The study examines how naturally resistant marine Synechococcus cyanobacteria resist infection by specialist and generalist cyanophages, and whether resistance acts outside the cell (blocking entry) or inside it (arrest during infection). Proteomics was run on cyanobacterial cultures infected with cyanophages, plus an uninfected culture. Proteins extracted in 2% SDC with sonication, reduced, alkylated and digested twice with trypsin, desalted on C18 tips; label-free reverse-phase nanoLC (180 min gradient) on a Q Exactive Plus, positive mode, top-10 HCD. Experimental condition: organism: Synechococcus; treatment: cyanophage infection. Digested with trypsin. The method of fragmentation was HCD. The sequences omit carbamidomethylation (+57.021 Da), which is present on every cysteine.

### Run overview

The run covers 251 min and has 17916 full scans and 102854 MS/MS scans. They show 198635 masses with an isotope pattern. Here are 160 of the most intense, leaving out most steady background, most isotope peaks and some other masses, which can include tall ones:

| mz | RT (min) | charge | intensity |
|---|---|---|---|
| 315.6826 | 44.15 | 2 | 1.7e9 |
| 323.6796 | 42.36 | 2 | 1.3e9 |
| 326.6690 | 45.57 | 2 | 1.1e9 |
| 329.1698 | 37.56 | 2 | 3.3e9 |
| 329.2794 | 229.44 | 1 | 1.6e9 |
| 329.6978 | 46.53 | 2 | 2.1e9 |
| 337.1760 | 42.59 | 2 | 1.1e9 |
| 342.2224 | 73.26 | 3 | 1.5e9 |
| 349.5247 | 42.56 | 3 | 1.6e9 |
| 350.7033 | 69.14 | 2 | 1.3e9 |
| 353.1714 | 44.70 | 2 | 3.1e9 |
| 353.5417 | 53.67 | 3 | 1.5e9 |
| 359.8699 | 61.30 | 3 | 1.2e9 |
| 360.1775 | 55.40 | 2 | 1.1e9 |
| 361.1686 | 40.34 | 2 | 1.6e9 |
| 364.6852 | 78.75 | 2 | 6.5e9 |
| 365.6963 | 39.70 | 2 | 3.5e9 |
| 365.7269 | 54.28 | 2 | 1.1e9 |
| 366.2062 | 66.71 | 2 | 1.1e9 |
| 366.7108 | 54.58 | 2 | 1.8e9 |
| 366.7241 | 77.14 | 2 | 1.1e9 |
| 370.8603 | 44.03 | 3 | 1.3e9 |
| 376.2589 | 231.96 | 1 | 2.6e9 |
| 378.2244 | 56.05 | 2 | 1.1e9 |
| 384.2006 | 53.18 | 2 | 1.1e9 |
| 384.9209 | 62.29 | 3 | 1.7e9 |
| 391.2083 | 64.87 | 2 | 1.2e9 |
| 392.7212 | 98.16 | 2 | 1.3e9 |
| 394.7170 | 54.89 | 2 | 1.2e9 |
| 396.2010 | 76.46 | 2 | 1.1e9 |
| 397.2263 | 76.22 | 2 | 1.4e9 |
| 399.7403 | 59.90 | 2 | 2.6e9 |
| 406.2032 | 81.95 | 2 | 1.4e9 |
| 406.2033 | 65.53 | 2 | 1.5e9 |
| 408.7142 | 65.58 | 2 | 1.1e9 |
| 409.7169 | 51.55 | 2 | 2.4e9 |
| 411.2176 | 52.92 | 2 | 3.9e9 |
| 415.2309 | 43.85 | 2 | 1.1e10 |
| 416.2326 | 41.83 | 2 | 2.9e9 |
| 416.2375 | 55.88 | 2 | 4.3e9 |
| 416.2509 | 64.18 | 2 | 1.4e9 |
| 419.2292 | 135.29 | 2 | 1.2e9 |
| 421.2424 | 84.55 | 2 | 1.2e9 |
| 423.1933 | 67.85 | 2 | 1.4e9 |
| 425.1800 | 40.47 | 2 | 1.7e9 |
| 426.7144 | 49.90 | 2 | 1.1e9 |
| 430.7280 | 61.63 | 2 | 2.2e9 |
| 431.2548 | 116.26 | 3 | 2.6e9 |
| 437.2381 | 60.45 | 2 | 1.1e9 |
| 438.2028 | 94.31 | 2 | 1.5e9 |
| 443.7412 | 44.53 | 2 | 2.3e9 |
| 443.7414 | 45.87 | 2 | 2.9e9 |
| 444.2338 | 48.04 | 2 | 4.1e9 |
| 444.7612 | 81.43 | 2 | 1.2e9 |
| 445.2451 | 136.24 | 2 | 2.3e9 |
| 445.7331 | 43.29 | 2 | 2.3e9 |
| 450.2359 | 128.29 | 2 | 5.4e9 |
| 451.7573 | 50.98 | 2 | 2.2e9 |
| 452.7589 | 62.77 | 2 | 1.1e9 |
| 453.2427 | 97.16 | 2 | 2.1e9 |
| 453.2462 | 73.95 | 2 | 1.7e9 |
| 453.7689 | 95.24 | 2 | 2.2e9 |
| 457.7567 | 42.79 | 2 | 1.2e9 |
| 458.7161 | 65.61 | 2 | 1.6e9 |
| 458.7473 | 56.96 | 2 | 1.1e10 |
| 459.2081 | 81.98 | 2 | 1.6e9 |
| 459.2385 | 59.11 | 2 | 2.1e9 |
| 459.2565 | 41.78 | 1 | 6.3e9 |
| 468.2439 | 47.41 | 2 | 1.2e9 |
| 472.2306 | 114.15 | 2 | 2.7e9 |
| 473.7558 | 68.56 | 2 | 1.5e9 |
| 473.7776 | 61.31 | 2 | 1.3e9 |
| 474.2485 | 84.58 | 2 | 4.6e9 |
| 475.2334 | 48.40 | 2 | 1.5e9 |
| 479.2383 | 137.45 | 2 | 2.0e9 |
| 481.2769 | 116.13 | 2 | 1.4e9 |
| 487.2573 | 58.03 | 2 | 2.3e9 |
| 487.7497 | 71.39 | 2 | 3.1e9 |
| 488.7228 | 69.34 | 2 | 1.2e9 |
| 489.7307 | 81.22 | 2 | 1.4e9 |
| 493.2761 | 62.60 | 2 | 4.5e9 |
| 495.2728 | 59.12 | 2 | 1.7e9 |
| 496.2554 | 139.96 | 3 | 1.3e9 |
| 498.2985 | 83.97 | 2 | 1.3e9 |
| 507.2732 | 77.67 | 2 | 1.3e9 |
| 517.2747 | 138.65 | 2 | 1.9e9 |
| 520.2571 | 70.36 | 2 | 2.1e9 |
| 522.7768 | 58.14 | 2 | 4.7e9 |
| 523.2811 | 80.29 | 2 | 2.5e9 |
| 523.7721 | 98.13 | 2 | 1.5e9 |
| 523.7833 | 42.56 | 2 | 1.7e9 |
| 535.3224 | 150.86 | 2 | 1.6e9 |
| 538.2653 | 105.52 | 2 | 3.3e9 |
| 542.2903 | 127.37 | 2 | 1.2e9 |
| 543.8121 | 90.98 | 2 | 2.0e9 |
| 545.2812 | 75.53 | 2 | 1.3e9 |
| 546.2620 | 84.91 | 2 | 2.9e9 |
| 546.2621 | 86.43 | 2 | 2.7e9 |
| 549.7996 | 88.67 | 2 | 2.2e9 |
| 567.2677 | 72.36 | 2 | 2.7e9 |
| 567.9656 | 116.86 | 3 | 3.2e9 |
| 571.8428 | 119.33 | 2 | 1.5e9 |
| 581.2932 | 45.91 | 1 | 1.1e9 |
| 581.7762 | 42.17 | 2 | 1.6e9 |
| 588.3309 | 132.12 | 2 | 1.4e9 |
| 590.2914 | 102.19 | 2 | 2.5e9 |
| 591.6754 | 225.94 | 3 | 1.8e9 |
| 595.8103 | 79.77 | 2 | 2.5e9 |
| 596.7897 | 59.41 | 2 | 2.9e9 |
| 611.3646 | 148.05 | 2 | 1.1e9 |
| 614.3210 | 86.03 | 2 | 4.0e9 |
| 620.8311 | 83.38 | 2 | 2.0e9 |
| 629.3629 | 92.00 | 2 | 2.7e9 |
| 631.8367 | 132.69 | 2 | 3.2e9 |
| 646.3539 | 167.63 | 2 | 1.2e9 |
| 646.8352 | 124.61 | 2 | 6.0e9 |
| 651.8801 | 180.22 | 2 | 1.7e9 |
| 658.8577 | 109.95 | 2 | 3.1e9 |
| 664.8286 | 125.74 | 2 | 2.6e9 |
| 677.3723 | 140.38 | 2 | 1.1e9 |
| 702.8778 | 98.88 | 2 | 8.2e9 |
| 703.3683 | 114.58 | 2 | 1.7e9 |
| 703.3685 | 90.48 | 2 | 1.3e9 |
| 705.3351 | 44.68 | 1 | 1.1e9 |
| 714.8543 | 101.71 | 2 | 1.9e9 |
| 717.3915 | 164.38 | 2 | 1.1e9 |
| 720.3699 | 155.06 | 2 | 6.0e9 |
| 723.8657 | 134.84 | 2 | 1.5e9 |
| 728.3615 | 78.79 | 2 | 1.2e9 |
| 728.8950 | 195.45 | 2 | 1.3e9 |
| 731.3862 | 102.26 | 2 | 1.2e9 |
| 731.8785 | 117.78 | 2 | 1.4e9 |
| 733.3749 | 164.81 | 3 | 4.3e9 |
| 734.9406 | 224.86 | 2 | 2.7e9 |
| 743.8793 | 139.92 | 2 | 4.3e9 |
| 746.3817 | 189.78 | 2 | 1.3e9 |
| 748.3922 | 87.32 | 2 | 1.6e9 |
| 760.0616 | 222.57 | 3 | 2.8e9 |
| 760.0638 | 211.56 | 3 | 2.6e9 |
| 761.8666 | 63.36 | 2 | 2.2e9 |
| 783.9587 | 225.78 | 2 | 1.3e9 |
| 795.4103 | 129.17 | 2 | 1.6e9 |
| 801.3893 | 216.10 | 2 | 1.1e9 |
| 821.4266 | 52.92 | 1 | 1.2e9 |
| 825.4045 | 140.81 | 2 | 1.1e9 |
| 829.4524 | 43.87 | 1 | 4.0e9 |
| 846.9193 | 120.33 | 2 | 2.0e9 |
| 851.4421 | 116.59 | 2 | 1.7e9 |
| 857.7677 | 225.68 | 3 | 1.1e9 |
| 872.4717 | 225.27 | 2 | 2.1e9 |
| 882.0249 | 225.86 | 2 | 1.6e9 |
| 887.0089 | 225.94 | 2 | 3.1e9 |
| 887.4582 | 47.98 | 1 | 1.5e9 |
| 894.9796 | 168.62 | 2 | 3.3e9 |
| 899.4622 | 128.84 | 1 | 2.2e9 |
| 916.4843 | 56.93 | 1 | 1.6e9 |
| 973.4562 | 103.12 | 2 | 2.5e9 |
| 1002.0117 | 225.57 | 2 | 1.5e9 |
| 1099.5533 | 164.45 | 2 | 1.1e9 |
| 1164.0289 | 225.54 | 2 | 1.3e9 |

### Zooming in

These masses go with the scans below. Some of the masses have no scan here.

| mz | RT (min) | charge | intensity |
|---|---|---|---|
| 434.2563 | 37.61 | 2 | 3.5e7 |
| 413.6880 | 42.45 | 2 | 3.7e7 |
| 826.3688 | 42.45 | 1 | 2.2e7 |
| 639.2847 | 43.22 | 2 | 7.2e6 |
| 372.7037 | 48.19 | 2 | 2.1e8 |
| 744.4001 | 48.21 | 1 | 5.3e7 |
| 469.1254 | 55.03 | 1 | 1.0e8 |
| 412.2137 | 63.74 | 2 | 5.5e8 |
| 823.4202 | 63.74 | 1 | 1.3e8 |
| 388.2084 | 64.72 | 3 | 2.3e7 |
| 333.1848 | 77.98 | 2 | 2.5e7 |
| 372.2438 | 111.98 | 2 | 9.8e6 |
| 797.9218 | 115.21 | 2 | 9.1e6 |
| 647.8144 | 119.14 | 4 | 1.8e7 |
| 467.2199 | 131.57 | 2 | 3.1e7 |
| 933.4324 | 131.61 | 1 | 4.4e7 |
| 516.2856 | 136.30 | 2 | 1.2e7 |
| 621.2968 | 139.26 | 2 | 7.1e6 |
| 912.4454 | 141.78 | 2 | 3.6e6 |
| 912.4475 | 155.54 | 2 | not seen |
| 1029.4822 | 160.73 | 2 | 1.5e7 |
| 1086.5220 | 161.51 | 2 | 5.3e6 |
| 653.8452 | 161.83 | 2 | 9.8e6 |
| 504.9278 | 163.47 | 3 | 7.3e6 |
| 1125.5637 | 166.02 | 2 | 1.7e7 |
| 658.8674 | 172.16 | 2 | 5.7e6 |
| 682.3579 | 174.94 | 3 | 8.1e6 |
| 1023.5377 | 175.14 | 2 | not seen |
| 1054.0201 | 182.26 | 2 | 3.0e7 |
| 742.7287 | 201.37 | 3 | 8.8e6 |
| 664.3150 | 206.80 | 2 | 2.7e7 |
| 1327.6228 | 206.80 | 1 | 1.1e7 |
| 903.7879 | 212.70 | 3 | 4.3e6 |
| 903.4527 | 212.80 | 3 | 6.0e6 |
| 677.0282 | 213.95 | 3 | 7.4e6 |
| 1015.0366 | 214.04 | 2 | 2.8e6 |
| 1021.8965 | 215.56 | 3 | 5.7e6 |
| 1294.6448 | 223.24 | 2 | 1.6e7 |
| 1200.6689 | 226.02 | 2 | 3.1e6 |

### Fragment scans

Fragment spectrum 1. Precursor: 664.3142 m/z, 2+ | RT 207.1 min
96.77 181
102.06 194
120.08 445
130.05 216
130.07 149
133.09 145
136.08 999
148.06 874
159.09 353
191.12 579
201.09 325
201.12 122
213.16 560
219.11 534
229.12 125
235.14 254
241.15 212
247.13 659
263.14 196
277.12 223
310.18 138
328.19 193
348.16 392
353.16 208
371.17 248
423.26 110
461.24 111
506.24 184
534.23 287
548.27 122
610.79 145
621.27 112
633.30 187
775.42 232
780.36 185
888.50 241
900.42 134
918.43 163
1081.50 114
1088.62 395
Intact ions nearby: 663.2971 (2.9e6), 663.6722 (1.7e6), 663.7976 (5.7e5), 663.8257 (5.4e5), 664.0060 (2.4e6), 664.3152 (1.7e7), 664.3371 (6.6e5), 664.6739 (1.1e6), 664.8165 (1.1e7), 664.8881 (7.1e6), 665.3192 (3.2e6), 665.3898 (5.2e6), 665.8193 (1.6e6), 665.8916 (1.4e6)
Marked peaks:
102.06	imm E
120.08	imm F
130.05	y1-H2O
136.08	imm Y
148.06	y1
159.09	imm W
191.12	a2
201.12	internal LS
219.11	b2
229.12	y2-H2O
235.14	internal YV-CO
247.13	y2
263.14	internal YV
277.12	internal FE
348.16	b3
353.16	internal PSW-H2O
371.17	internal PSW
461.24	b4
534.23	internal PSWY
548.27	b5
633.30	internal PSWYV
780.36	y6
900.42	b8-H2O
918.43	b8
1081.50	b9
Possible peptides:
1) AFELSPSWYVE | high

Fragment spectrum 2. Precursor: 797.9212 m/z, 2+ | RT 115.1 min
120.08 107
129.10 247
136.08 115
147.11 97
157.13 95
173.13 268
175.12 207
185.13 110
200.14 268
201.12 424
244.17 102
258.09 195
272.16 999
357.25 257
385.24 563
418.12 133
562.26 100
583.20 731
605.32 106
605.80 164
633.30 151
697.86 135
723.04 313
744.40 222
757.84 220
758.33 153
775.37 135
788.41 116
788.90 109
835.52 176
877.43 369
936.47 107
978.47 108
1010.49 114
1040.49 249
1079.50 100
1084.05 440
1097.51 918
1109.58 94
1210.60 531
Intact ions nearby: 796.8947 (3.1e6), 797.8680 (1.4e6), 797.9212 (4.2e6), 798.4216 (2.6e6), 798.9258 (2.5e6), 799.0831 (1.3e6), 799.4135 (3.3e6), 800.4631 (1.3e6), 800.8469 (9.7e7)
Marked peaks: none
Possible peptides: no reliable match

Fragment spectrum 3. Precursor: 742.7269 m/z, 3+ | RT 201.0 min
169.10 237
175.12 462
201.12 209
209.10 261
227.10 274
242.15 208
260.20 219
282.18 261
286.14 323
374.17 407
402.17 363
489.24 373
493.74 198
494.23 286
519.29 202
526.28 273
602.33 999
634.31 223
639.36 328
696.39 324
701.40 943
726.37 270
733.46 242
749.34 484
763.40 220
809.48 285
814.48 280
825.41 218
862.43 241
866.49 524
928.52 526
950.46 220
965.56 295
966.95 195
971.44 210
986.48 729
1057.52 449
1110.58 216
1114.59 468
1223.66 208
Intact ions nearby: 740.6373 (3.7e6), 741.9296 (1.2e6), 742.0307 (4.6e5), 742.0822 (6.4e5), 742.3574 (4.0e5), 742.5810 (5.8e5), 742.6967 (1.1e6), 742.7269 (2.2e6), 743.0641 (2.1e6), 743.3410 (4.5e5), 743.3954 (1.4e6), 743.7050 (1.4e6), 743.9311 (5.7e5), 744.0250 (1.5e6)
Marked peaks:
175.12	y1
209.10	b2
489.24	y4
526.28	b5
602.33	y5
639.36	b6
696.39	b7
701.40	y6
763.40	b15 2+
809.48	b8
814.48	y7
866.49	b9
928.52	y8
965.56	b10
1114.59	y10
Possible peptides:
1) AHFGLIGLGVM[+15.9949]GENLVLNAER | high

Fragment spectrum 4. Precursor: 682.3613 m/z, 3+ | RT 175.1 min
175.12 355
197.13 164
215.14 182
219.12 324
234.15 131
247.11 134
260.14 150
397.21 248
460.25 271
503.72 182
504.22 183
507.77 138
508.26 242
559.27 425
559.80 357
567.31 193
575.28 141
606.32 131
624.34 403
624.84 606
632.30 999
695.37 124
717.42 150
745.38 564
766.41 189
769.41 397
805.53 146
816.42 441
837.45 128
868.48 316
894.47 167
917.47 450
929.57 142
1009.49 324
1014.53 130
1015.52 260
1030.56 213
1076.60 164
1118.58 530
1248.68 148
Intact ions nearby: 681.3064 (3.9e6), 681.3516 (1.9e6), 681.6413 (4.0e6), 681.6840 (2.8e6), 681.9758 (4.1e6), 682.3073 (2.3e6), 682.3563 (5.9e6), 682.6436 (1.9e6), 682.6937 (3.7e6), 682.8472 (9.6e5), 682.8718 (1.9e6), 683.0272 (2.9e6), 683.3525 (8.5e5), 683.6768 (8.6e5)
Marked peaks:
175.12	y1
197.13	internal VP
215.14	internal LT
219.12	internal VM[+15.9949]-CO
247.11	internal VM[+15.9949]
460.25	y4
508.26	b9 2+
559.27	b5
575.28	y5
606.32	b11-H2O 2+
632.30	y6
695.37	y13 2+
745.38	y7
769.41	b7
816.42	y8
868.48	b8
894.47	y17 2+
917.47	y9
1015.52	b9
1030.56	y10
Possible peptides:
1) KESDVPIVM[+15.9949]LTALGDVADR | high

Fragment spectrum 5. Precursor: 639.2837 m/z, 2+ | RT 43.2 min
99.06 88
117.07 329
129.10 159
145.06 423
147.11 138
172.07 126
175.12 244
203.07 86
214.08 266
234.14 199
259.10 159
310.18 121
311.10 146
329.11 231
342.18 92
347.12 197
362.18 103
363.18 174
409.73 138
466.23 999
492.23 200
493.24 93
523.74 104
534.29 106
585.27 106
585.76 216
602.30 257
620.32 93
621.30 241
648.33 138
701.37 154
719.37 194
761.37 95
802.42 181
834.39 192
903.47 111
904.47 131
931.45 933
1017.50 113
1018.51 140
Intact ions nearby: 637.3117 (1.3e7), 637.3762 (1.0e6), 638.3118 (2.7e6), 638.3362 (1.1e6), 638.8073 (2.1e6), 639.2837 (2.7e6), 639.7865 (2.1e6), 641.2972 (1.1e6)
Marked peaks:
117.07	a2
129.10	y1-H2O
145.06	b2
147.11	y1
203.07	internal SD
214.08	b3-H2O
234.14	y2
329.11	b4-H2O
347.12	b4
466.23	y9 2+
523.74	y10 2+
534.29	y5
648.33	y6
719.37	y7
834.39	y8
931.45	y9
Possible peptides:
1) GSSDPDANSNVSK | high

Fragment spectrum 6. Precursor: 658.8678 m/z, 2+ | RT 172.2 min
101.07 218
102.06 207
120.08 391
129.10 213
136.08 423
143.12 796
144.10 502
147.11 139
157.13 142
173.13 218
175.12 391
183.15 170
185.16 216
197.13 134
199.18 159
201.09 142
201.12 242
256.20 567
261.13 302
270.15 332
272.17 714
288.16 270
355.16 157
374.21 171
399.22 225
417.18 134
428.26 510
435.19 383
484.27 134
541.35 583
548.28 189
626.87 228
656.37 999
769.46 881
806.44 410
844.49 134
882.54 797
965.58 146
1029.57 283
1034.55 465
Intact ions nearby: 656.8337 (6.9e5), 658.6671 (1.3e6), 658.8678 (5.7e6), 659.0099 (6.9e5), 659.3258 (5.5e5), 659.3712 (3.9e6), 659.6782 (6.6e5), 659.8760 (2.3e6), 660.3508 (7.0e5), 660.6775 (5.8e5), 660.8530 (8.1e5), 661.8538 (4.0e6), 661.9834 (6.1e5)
Marked peaks:
173.13	internal SL-CO
175.12	y1
197.13	internal VP
201.12	internal SL
261.13	internal LM[+15.9949]
270.15	b3-H2O
272.17	y2
288.16	b3
374.21	internal LM[+15.9949]L
399.22	internal IDIG
417.18	b4-H2O
428.26	y4
435.19	b4
484.27	b5-CH4SO
541.35	y5
548.28	b5
626.87	prec-CH4SO 2+
656.37	y6
769.46	y7
882.54	y8
965.58	y9-CH4SO
1029.57	y9
Possible peptides:
1) SSLM[+15.9949]LIDIGVPR | high

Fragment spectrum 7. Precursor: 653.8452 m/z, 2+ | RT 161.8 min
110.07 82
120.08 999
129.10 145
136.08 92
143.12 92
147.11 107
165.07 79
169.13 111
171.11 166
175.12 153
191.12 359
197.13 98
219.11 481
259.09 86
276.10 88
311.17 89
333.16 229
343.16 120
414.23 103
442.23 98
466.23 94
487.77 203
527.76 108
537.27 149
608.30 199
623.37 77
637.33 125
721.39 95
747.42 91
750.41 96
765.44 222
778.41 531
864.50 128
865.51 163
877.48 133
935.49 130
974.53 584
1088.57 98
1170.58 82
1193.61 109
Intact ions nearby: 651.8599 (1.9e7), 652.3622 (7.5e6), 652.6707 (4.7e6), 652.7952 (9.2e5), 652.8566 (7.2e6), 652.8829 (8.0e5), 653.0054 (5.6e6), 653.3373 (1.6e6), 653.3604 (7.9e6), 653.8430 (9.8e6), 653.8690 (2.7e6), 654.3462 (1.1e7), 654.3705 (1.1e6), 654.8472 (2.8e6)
Marked peaks:
120.08	imm F
129.10	y1-H2O
143.12	internal GL-CO
147.11	y1
169.13	internal PV-CO
171.11	internal GL
191.12	a2
197.13	internal PV
219.11	b2
311.17	internal NPV
333.16	b3
466.23	y4
487.77	y10 2+
537.27	y5
608.30	y6
721.39	y7
778.41	y8
877.48	y9
974.53	y10
1088.57	y11
Possible peptides:
1) FANPVGLAAGFDK | high

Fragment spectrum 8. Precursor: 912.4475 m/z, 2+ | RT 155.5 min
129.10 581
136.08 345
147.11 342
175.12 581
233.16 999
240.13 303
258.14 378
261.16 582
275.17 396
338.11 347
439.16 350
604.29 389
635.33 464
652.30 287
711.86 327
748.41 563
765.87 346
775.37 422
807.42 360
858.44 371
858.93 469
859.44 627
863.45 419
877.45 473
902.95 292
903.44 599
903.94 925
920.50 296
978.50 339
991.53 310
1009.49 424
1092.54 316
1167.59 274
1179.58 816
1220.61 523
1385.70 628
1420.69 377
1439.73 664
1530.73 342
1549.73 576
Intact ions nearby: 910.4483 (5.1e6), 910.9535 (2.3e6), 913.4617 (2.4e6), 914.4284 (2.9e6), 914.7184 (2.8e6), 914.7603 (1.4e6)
Marked peaks:
175.12	y1
775.37	y8
902.95	prec-H2O 2+
903.44	prec-NH3 2+
903.94	prec-NH3 2+ isotope
Possible peptides:
1) MSKTSLTEAVAAADSQGR isolated at M+1 | low
2) ALGCLGSRSLCNVGFGR | very low
Different peptides fit this precursor.

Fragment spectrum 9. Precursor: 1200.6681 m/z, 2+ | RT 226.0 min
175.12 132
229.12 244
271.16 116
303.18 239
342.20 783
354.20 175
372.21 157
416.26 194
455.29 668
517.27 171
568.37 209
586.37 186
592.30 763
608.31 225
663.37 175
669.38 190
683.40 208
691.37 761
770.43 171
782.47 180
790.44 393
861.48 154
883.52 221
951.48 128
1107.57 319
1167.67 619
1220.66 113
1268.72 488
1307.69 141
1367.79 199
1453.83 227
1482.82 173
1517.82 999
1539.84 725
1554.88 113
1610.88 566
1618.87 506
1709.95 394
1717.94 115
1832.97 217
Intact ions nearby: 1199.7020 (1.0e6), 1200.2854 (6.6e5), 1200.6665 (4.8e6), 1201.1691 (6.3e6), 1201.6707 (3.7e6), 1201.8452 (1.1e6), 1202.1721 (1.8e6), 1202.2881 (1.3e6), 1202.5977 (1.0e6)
Marked peaks:
229.12	b2
342.20	b3
455.29	b4
568.37	b5
608.31	y6
683.40	b6
782.47	b7
883.52	b8
951.48	y9
1107.57	y11
1220.66	y12
1307.69	y13
1453.83	y15-CH4SO
1517.82	y15
1554.88	y16-CH4SO
1618.87	y16
1717.94	y17
1832.97	y18
Possible peptides:
1) DILLLDVTPLSLGVETLGGVM[+15.9949]TK | high

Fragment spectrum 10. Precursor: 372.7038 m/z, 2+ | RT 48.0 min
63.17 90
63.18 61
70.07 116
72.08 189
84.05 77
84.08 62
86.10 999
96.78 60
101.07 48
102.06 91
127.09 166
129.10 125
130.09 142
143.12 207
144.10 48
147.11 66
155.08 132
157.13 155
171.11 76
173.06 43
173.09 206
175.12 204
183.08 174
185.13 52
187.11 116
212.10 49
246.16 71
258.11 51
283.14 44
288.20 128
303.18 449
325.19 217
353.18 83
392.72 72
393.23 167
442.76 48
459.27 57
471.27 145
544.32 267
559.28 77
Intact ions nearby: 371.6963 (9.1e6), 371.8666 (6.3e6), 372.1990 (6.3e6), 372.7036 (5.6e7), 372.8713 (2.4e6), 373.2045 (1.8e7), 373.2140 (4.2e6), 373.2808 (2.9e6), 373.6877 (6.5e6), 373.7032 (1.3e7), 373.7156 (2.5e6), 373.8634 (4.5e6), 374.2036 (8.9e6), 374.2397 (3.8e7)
Marked peaks:
84.05	imm E-H2O
86.10	imm L/I
102.06	a1
143.12	internal GL-CO
157.13	internal LA-CO
171.11	internal GL
173.09	a2
175.12	y1
183.08	b2-H2O
185.13	internal LA
246.16	y2
258.11	b3
303.18	y3
353.18	b4-H2O
544.32	y6
Possible peptides:
1) EAGLAGAR | fairly high

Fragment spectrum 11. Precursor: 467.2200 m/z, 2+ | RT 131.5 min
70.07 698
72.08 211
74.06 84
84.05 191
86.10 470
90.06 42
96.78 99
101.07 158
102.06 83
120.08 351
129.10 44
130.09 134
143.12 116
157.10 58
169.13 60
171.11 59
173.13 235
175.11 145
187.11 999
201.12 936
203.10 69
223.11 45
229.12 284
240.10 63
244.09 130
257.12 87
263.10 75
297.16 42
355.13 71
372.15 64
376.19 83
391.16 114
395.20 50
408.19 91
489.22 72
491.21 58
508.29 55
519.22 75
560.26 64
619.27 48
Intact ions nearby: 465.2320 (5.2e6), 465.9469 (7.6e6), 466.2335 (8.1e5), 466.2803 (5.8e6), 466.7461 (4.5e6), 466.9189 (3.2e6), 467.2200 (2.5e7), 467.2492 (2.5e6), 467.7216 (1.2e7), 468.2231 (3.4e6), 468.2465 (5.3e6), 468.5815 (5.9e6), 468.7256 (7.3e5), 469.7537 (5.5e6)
Marked peaks:
70.07	imm P
84.05	imm Q-NH3
86.10	imm L/I
90.06	y1
101.07	imm Q
120.08	imm F
187.11	y2
201.12	a2
229.12	b2
244.09	internal DQ
257.12	internal QQ
263.10	internal FD
297.16	y3-H2O
372.15	internal DQQ
376.19	b3
391.16	internal FDQ
491.21	b4
519.22	internal FDQQ
619.27	b5
Possible peptides:
1) DLFDQQPA | high

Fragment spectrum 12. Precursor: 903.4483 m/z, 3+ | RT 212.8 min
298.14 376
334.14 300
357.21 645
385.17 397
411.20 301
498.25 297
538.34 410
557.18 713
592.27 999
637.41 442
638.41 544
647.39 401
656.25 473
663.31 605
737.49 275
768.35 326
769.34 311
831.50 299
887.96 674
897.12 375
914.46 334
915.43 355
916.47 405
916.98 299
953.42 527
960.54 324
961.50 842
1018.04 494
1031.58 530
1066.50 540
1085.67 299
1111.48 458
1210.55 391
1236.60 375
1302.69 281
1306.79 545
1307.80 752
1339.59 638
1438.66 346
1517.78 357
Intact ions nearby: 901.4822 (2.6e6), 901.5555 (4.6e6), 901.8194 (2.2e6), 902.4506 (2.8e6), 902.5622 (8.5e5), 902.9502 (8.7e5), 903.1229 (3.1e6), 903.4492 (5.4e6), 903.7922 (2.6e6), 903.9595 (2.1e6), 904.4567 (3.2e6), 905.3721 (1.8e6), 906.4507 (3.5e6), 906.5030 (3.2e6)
Marked peaks:
557.18	b6-H2O
656.25	b7-H2O
769.34	b8-H2O
831.50	y8
887.96	y18 2+
960.54	y9
961.50	y19 2+
1018.04	y20 2+
1031.58	y10
1302.69	y13
1517.78	y15
Possible peptides:
1) Q[+0.9840]TGGDDVLFGTVTNGDVAEAIEAATKK | low
2) QTGGDDVLFGTVTNGDVAEAIEAATKK isolated at M+1 | low
Deamidation and a 13C precursor both add about 1 Da.

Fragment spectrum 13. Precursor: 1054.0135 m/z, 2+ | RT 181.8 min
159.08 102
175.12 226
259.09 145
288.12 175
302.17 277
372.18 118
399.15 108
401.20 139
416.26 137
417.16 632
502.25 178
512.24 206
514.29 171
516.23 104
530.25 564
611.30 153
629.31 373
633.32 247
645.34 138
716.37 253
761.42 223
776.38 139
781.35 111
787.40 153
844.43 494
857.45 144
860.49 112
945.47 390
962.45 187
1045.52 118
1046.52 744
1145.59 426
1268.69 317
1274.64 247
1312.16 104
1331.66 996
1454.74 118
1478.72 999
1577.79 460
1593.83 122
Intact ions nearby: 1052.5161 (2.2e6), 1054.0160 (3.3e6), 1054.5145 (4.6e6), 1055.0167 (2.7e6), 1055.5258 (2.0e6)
Marked peaks: none
Possible peptides: no reliable match

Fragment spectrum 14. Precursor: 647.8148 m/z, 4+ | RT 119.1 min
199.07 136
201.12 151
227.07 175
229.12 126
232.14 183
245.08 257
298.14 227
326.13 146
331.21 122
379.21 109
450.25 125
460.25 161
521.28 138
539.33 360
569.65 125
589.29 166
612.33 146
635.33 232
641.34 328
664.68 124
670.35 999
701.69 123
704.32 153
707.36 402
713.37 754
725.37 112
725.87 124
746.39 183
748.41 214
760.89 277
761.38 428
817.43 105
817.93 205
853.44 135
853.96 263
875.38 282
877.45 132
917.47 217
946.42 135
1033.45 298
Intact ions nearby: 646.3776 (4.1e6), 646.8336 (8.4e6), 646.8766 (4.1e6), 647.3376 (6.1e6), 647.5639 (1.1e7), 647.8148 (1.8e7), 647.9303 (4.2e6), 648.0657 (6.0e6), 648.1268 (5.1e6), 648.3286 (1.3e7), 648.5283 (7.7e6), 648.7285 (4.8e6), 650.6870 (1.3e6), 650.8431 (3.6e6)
Marked peaks:
232.14	y2
331.21	y3
460.25	y4
589.29	y5
704.32	y6
875.38	y8
946.42	y9
1033.45	y10
Possible peptides:
1) ANPISDSN[+0.9840]AIAQVGTISAGNDEEVGR isolated at M+2 | low
2) AN[+0.9840]PISDSNAIAQVGTISAGNDEEVGR isolated at M+2 | very low
3) ANPISDSNAIAQ[+0.9840]VGTISAGNDEEVGR isolated at M+2 | very low

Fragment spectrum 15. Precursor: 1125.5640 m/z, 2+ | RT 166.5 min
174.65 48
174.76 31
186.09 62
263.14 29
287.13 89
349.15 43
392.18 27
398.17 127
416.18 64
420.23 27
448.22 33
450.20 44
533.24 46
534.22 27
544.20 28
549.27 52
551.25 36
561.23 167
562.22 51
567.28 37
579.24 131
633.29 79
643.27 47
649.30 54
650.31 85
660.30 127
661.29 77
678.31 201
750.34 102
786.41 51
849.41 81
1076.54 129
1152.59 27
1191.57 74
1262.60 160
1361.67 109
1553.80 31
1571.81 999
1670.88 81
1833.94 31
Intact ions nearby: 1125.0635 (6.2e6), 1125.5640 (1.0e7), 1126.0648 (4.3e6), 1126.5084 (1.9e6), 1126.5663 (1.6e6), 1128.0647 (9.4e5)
Marked peaks:
420.23	y3
649.30	y6
750.34	y7
849.41	y8
1076.54	y11
1191.57	y12
1262.60	y13
1361.67	y14
Possible peptides:
1) ESGRYVPVVADGGIVTGGDICK isolated at M+1 | fairly high

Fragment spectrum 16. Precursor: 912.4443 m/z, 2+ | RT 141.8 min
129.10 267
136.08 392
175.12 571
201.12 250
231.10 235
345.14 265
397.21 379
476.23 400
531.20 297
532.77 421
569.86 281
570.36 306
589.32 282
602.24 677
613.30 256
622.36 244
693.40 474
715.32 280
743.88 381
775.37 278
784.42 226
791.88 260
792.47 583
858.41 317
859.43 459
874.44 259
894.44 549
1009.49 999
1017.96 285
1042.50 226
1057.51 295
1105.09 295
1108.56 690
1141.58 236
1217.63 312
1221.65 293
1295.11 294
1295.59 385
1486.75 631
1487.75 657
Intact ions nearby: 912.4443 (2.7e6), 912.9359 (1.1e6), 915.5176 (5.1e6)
Marked peaks:
175.12	y1
775.37	y8
874.44	y9
1057.51	y11-NH3
Possible peptides:
1) MSKTSLTEAVAAADSQGR isolated at M+1 | low

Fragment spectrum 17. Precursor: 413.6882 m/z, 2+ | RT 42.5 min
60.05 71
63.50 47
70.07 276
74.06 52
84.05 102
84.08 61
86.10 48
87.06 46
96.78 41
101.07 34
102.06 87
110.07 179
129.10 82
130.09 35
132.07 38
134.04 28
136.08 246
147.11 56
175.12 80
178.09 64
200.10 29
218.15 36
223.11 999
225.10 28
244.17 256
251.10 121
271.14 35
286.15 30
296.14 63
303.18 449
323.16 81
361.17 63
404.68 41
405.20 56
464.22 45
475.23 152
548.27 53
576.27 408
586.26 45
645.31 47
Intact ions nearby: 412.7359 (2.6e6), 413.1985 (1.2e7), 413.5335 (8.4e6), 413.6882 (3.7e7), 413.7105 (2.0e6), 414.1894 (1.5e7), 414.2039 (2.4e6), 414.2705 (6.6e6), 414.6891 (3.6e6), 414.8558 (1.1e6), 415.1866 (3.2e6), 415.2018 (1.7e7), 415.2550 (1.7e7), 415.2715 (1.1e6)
Marked peaks:
60.05	a1
74.06	imm T
84.05	imm Q-NH3
101.07	imm Q
136.08	imm Y
175.12	y1
223.11	a2
251.10	b2
286.15	y2-NH3
303.18	y2
361.17	y6-H2O 2+
404.68	prec-H2O 2+
475.23	y4
576.27	y5
Possible peptides:
1) SYTGDQR | fairly high

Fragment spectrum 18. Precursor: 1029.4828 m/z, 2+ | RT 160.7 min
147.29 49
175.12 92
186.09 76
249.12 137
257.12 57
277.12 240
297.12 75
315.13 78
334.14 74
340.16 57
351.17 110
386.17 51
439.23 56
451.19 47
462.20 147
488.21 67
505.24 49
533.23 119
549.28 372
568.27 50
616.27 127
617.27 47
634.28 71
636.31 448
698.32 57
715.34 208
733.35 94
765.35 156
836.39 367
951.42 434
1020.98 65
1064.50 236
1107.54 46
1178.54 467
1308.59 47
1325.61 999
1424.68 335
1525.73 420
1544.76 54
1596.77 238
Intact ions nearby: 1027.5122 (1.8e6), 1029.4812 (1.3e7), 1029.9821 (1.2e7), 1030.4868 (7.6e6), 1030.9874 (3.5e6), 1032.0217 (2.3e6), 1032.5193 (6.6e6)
Marked peaks:
175.12	y1
186.09	internal GQ
249.12	a2
257.12	internal GQA
277.12	b2
297.12	internal EGQ-H2O
315.13	internal EGQ
334.14	b3
386.17	internal EGQA
462.20	b4
505.24	a5
533.23	b5
549.28	y4
616.27	b6-H2O
634.28	b6
636.31	y5
715.34	b7-H2O
733.35	b7
765.35	y6
836.39	y7
951.42	y8
1020.98	prec-NH3 2+
1064.50	y9
1107.54	b10
1178.54	y10
1308.59	y11-NH3
1325.61	y11
1424.68	y12
1525.73	y13
1596.77	y14
Possible peptides:
1) FEGQATVFNLDAESPNYR | high

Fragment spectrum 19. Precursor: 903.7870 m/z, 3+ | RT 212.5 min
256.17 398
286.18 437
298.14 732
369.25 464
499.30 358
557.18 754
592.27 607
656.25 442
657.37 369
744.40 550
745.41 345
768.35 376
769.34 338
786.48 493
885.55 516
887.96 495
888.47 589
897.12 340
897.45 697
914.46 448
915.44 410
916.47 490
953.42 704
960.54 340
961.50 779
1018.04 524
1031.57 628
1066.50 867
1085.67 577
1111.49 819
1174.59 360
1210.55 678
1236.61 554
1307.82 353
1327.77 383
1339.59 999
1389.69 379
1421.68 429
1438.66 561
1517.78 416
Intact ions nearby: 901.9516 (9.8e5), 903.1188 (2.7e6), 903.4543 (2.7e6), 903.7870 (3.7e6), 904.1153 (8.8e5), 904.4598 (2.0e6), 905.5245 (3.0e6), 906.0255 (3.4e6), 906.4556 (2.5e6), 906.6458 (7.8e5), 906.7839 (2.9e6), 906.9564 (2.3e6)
Marked peaks:
557.18	b6-NH3
656.25	b7-NH3
768.35	b8-H2O
769.34	b8-NH3
887.96	y18 2+
888.47	y18 2+ isotope
897.12	prec-H2O 3+
897.45	prec-NH3 3+
960.54	y9
961.50	y19 2+
1018.04	y20 2+
1031.57	y10
1517.78	y15
Possible peptides:
1) QTGGDDVLFGTVTNGDVAEAIEAATKK isolated at M+2 | low

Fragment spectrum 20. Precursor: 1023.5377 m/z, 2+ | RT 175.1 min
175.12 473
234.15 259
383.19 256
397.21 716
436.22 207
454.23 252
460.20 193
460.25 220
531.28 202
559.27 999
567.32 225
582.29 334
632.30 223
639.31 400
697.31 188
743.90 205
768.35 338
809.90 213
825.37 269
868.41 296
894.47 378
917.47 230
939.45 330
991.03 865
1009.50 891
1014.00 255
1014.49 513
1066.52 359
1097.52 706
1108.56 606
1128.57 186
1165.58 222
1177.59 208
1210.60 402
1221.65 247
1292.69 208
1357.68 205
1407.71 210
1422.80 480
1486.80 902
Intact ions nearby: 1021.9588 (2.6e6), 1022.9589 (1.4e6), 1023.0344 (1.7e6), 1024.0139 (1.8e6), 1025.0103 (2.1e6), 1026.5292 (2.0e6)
Marked peaks:
175.12	y1
460.20	b4
460.25	y4
531.28	a5
559.27	b5
632.30	y6
743.90	y14 2+
894.47	y17 2+
917.47	y9
991.03	prec-CH4SO 2+
1177.59	y11
1422.80	y14-CH4SO
1486.80	y14
Possible peptides:
1) KESDVPIVM[+15.9949]LTALGDVADR isolated at M+1 | fairly high

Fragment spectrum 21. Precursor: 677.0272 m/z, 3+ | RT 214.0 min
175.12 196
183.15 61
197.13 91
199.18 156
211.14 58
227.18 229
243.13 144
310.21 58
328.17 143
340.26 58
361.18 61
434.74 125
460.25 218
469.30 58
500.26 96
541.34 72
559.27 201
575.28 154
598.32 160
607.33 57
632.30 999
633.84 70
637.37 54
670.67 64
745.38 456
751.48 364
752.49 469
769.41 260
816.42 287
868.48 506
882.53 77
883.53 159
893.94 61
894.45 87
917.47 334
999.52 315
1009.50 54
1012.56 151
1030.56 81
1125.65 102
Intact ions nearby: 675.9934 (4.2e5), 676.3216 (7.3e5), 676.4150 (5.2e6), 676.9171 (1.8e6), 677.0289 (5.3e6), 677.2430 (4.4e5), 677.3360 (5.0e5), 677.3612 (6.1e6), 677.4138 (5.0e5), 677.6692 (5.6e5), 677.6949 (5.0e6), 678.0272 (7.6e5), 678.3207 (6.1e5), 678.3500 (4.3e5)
Compared with scan 4, this peptide measures about 16.00 Da lighter. The peaks in common include that scan's y1, y4, y5, y6, y7, y8, y9 and y10. Shifted by that mass, divided by the ion's charge: scan 4's b9 to 999.52, b9 2+ to 500.26.
Marked peaks:
175.12	y1
183.15	internal PI-CO
197.13	internal VP
211.14	internal PI
310.21	internal VPI
361.18	y3
434.74	b8 2+
460.25	y4
500.26	b9 2+
559.27	b5
575.28	y5
598.32	b11-H2O 2+
607.33	b11 2+
632.30	y6
633.84	b12-H2O 2+
745.38	y7
769.41	b7
816.42	y8
868.48	b8
917.47	y9
999.52	b9
1030.56	y10
Possible peptides:
1) KESDVPIVMLTALGDVADR | high

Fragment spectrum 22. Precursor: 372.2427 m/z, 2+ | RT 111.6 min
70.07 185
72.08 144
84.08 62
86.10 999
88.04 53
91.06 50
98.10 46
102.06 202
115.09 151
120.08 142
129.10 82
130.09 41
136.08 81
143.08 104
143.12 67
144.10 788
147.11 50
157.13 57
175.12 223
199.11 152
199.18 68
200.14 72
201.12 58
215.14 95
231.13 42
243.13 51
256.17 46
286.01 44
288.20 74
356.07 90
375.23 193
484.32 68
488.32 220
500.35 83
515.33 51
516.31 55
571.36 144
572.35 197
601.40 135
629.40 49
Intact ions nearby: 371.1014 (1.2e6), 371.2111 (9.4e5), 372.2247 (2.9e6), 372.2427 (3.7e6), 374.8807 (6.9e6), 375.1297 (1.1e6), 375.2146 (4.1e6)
Marked peaks:
86.10	imm L/I
115.09	a2
143.08	b2
175.12	y1
256.17	b3
288.20	y2
375.23	y3
488.32	y4
601.40	y5
Possible peptides:
1) AALLSLR | medium

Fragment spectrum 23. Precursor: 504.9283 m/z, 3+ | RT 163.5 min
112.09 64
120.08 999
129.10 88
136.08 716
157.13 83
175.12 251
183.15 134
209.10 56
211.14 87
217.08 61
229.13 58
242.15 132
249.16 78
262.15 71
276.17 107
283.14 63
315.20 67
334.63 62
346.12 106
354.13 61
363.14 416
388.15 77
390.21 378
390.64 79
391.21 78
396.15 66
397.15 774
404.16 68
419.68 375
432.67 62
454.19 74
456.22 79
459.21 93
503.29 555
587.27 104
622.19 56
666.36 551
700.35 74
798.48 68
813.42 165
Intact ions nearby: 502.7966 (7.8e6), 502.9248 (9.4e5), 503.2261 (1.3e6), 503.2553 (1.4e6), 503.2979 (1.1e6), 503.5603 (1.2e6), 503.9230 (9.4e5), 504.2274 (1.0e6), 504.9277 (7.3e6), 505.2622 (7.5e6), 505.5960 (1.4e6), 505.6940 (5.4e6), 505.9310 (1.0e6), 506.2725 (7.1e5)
Marked peaks:
112.09	imm R-NH3
120.08	imm F
136.08	imm Y
175.12	y1
217.08	internal SE
242.15	internal QL
262.15	y2
346.12	internal SED[+14.0157]
390.21	y3
459.21	b4
503.29	y4
587.27	b5
666.36	y5
700.35	b6
813.42	y6
Possible peptides:
1) ISED[+14.0157]QLFYLQSR | low
2) ISE[+14.0157]DQLFYLQSR | very low
Same sequence; the site is what is uncertain.

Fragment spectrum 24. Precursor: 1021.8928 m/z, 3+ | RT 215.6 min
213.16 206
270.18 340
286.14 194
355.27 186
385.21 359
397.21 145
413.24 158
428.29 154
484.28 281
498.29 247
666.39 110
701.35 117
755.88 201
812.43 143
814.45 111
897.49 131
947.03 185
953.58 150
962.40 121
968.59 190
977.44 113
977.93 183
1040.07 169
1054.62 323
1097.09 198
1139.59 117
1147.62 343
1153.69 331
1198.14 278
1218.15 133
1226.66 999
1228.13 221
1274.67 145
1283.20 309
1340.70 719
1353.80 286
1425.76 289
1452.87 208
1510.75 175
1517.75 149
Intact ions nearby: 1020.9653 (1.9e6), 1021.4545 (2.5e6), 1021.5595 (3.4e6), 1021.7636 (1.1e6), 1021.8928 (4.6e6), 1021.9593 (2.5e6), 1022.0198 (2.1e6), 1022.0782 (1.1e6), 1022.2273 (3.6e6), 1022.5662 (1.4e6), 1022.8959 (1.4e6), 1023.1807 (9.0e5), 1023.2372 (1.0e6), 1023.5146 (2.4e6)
Marked peaks:
213.16	b2
270.18	b3
286.14	internal GID
385.21	y8-H2O 2+
413.24	internal AVLE
498.29	b5
755.88	y15 2+
812.43	y16 2+
897.49	y18 2+
1040.07	y21 2+
1097.09	y22 2+
1147.62	y23 2+
1198.14	y24 2+
1218.15	y25-NH3 2+
1226.66	y25 2+
1274.67	y26-NH3 2+
1283.20	y26 2+
1340.70	y27 2+
1425.76	y29 2+
Possible peptides:
1) IVGIDLGTTNSVVAVLEGGRPQVIANAEGGR isolated at M+1 | fairly high

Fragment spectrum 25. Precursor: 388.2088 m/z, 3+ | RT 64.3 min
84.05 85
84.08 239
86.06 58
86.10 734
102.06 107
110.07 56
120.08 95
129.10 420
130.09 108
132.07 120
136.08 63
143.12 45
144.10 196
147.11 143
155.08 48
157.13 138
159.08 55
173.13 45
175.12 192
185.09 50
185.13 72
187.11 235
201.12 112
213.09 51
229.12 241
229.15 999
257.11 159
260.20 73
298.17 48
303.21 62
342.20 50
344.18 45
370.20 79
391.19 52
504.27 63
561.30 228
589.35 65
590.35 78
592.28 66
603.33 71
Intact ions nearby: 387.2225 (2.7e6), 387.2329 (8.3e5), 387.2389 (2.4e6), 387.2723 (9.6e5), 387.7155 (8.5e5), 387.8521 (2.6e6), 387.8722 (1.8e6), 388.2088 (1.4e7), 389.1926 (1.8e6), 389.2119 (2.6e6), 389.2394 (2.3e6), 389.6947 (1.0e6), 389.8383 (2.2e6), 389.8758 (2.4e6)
Marked peaks: none
Possible peptides: no peptide assigned

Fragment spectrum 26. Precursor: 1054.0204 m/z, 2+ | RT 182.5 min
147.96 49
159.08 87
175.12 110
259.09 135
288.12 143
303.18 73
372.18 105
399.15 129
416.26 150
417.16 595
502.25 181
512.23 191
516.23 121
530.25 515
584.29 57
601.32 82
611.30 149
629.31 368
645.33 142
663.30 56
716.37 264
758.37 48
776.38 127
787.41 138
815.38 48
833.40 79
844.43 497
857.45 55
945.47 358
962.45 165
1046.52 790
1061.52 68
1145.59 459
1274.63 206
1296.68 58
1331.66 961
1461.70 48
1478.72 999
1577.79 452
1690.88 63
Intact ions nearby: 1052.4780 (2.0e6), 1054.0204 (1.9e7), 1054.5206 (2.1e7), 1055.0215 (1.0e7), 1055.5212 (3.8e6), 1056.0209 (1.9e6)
Marked peaks: none
Possible peptides: none found

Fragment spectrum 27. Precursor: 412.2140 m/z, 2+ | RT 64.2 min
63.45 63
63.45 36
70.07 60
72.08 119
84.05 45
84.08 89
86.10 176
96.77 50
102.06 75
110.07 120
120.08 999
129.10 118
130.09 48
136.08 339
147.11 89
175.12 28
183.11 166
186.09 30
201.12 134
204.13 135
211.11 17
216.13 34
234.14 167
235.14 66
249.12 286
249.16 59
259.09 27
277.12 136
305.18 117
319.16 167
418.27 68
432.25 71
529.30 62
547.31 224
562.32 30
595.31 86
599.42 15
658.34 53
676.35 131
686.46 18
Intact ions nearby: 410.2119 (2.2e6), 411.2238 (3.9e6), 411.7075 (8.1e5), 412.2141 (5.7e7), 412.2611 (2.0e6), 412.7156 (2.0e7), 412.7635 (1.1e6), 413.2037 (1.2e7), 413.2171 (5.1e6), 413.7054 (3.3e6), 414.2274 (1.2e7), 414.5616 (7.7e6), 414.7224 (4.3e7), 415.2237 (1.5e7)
Marked peaks:
84.05	imm E-H2O
84.08	imm K-NH3
86.10	imm L/I
102.06	imm E
120.08	imm F
129.10	y1-H2O
130.09	y1-NH3
147.11	y1
201.12	y4-NH3 2+
216.13	y2-H2O
234.14	y2
249.12	a2
259.09	internal EE
277.12	b2
305.18	y3
418.27	y4
529.30	y5-H2O
547.31	y5
658.34	y6-H2O
676.35	y6
Possible peptides:
1) FEELASK | high

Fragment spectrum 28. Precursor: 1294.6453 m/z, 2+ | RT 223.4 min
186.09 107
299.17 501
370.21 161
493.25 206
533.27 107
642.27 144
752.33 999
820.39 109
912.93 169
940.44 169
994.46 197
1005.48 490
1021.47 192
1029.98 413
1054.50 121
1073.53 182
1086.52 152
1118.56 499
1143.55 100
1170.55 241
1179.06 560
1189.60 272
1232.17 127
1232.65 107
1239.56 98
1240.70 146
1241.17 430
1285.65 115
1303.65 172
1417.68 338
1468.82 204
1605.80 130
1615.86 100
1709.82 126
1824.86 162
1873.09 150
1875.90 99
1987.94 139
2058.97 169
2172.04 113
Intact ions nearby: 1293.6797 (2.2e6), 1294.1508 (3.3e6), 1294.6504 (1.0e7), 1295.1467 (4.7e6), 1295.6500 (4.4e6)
Marked peaks:
186.09	b2
299.17	internal IAN
493.25	b5
752.33	b8
1005.48	b11
1118.56	b12
1189.60	b13
1303.65	b14
1417.68	b15
Possible peptides:
1) ANHGISGDPGVIANNYIDYAIN[+0.9840]ALI isolated at M+2 | fairly high

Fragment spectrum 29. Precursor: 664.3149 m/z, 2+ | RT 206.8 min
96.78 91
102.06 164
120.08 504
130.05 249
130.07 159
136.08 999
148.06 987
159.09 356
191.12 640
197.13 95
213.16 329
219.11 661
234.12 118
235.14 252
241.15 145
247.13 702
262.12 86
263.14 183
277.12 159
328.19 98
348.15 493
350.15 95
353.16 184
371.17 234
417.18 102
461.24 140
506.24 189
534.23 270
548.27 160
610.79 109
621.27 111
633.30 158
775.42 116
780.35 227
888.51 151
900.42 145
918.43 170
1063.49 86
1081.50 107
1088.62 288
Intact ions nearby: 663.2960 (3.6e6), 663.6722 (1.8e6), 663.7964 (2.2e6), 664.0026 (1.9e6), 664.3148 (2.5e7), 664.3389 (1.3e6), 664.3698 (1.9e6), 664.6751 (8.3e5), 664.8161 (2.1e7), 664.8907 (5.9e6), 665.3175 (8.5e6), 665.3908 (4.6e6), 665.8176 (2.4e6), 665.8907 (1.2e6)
The same precursor as scan 1 and at about the same time. The peaks in common include that scan's b3, b4, b5, b8, b9, y1, y2 and y6.
Marked peaks:
102.06	imm E
120.08	imm F
130.05	y1-H2O
136.08	imm Y
148.06	y1
159.09	imm W
191.12	a2
219.11	b2
235.14	internal YV-CO
247.13	y2
263.14	internal YV
277.12	internal FE
348.15	b3
350.15	internal WY
353.16	internal PSW-H2O
371.17	internal PSW
461.24	b4
534.23	internal PSWY
548.27	b5
633.30	internal PSWYV
780.35	y6
900.42	b8-H2O
918.43	b8
1063.49	b9-H2O
1081.50	b9
Possible peptides:
1) AFELSPSWYVE | high

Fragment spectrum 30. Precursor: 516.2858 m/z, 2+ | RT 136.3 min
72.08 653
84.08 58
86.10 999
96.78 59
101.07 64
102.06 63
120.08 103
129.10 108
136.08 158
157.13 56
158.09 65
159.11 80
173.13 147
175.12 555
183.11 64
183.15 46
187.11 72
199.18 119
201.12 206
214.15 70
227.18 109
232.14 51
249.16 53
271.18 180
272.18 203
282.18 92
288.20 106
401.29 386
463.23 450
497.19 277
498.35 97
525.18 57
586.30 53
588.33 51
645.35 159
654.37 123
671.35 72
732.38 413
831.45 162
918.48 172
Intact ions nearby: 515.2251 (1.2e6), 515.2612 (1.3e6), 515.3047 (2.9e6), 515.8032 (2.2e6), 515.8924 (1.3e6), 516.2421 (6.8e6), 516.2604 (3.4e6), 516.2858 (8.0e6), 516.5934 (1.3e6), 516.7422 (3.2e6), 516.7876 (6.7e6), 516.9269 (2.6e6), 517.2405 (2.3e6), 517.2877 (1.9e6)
Marked peaks:
72.08	imm V
86.10	imm L/I
158.09	y1-NH3
159.11	internal SV-CO
173.13	a2
175.12	y1
183.11	b2-H2O
187.11	internal SV
201.12	b2
232.14	y2
282.18	b3-H2O
588.33	y5
645.35	y6
732.38	y7
831.45	y8
918.48	y9
Possible peptides:
1) ISVSGGWLGR | high

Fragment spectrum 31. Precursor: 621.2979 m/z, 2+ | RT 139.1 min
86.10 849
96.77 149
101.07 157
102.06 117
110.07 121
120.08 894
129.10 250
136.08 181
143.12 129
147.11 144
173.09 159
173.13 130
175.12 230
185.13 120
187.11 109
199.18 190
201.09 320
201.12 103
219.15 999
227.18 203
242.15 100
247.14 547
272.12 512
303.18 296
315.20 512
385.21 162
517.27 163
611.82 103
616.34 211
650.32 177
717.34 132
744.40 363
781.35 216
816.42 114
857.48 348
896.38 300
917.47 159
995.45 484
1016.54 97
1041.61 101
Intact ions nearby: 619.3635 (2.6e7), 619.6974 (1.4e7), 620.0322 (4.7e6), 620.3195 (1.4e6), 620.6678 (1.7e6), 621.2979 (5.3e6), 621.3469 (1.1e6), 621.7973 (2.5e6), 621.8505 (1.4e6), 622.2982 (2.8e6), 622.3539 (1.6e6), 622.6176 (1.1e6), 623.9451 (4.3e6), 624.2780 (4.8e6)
Marked peaks:
120.08	imm F
129.10	y1-H2O
147.11	y1
219.15	a2
247.14	b2
650.32	y6
781.35	y7
896.38	y8
995.45	y9
Possible peptides:
1) FVVDMGFDPSK | high

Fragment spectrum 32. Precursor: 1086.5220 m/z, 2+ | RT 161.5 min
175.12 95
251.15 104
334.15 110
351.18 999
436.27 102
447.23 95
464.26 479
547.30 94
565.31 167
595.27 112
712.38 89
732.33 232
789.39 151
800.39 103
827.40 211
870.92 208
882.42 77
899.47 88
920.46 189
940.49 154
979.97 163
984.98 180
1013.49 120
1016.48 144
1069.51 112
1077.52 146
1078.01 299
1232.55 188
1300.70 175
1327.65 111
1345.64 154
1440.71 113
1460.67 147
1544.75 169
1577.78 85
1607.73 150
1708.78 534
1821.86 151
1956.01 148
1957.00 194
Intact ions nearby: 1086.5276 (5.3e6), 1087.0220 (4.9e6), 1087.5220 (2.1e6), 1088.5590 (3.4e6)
Marked peaks:
251.15	internal HI
334.15	b3-NH3
351.18	b3
436.27	a4
447.23	b4-NH3
464.26	b4
547.30	b5-H2O
565.31	b5
595.27	y5
712.38	b6
732.33	y6
789.39	b14 2+
827.40	b7
870.92	b15 2+
920.46	b16 2+
940.49	b8
979.97	y17 2+
984.98	b17 2+
1013.49	b18 2+
1016.48	y9
1077.52	prec-H2O 2+
1078.01	prec-NH3 2+
1232.55	y11
1345.64	y12
1440.71	b13
1460.67	y13
1577.78	b14
1607.73	y14
1708.78	y15
1821.86	y16
Possible peptides:
1) VNHITFDLSEGNLHYVEGQ | high

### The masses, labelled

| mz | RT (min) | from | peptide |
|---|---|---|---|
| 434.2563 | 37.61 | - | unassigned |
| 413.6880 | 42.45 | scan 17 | SYTGDQR |
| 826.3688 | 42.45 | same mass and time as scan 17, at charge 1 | SYTGDQR |
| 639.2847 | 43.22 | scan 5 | GSSDPDANSNVSK |
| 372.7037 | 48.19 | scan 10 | EAGLAGAR |
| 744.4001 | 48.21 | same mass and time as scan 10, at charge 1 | EAGLAGAR |
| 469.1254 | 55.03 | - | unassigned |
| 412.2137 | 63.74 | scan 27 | FEELASK |
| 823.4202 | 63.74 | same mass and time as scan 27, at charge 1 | FEELASK |
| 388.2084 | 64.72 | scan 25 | unassigned |
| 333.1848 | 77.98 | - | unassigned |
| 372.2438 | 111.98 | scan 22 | AALLSLR (uncertain) |
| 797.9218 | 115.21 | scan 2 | unassigned |
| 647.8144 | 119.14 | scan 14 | ANPISDSN[+0.9840]AIAQVGTISAGNDEEVGR isolated at M+2 (uncertain) |
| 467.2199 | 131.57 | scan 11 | DLFDQQPA |
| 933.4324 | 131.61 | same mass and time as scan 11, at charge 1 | DLFDQQPA |
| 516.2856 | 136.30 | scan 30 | ISVSGGWLGR |
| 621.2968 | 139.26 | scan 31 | FVVDMGFDPSK |
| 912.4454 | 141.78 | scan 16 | MSKTSLTEAVAAADSQGR isolated at M+1 (uncertain) |
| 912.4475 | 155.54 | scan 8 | MSKTSLTEAVAAADSQGR isolated at M+1 (only a guess) |
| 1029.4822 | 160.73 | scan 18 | FEGQATVFNLDAESPNYR |
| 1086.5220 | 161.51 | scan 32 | VNHITFDLSEGNLHYVEGQ |
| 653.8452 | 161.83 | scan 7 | FANPVGLAAGFDK |
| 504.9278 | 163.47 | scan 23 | ISED[+14.0157]QLFYLQSR (site uncertain) |
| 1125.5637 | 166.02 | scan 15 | ESGRYVPVVADGGIVTGGDICK isolated at M+1 |
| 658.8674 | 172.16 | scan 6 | SSLM[+15.9949]LIDIGVPR |
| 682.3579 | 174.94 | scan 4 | KESDVPIVM[+15.9949]LTALGDVADR |
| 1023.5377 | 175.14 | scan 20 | KESDVPIVM[+15.9949]LTALGDVADR isolated at M+1 |
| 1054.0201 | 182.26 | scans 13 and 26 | unassigned |
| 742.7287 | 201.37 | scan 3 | AHFGLIGLGVM[+15.9949]GENLVLNAER |
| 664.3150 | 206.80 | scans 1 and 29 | AFELSPSWYVE |
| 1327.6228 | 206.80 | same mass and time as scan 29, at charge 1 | AFELSPSWYVE |
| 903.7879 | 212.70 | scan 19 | QTGGDDVLFGTVTNGDVAEAIEAATKK isolated at M+2 (uncertain) |
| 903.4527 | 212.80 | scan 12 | Q[+0.9840]TGGDDVLFGTVTNGDVAEAIEAATKK (uncertain) |
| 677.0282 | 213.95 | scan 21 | KESDVPIVMLTALGDVADR |
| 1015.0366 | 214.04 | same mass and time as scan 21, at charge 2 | KESDVPIVMLTALGDVADR |
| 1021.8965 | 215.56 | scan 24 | IVGIDLGTTNSVVAVLEGGRPQVIANAEGGR isolated at M+1 |
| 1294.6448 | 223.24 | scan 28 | ANHGISGDPGVIANNYIDYAIN[+0.9840]ALI isolated at M+2 |
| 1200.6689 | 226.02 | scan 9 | DILLLDVTPLSLGVETLGGVM[+15.9949]TK |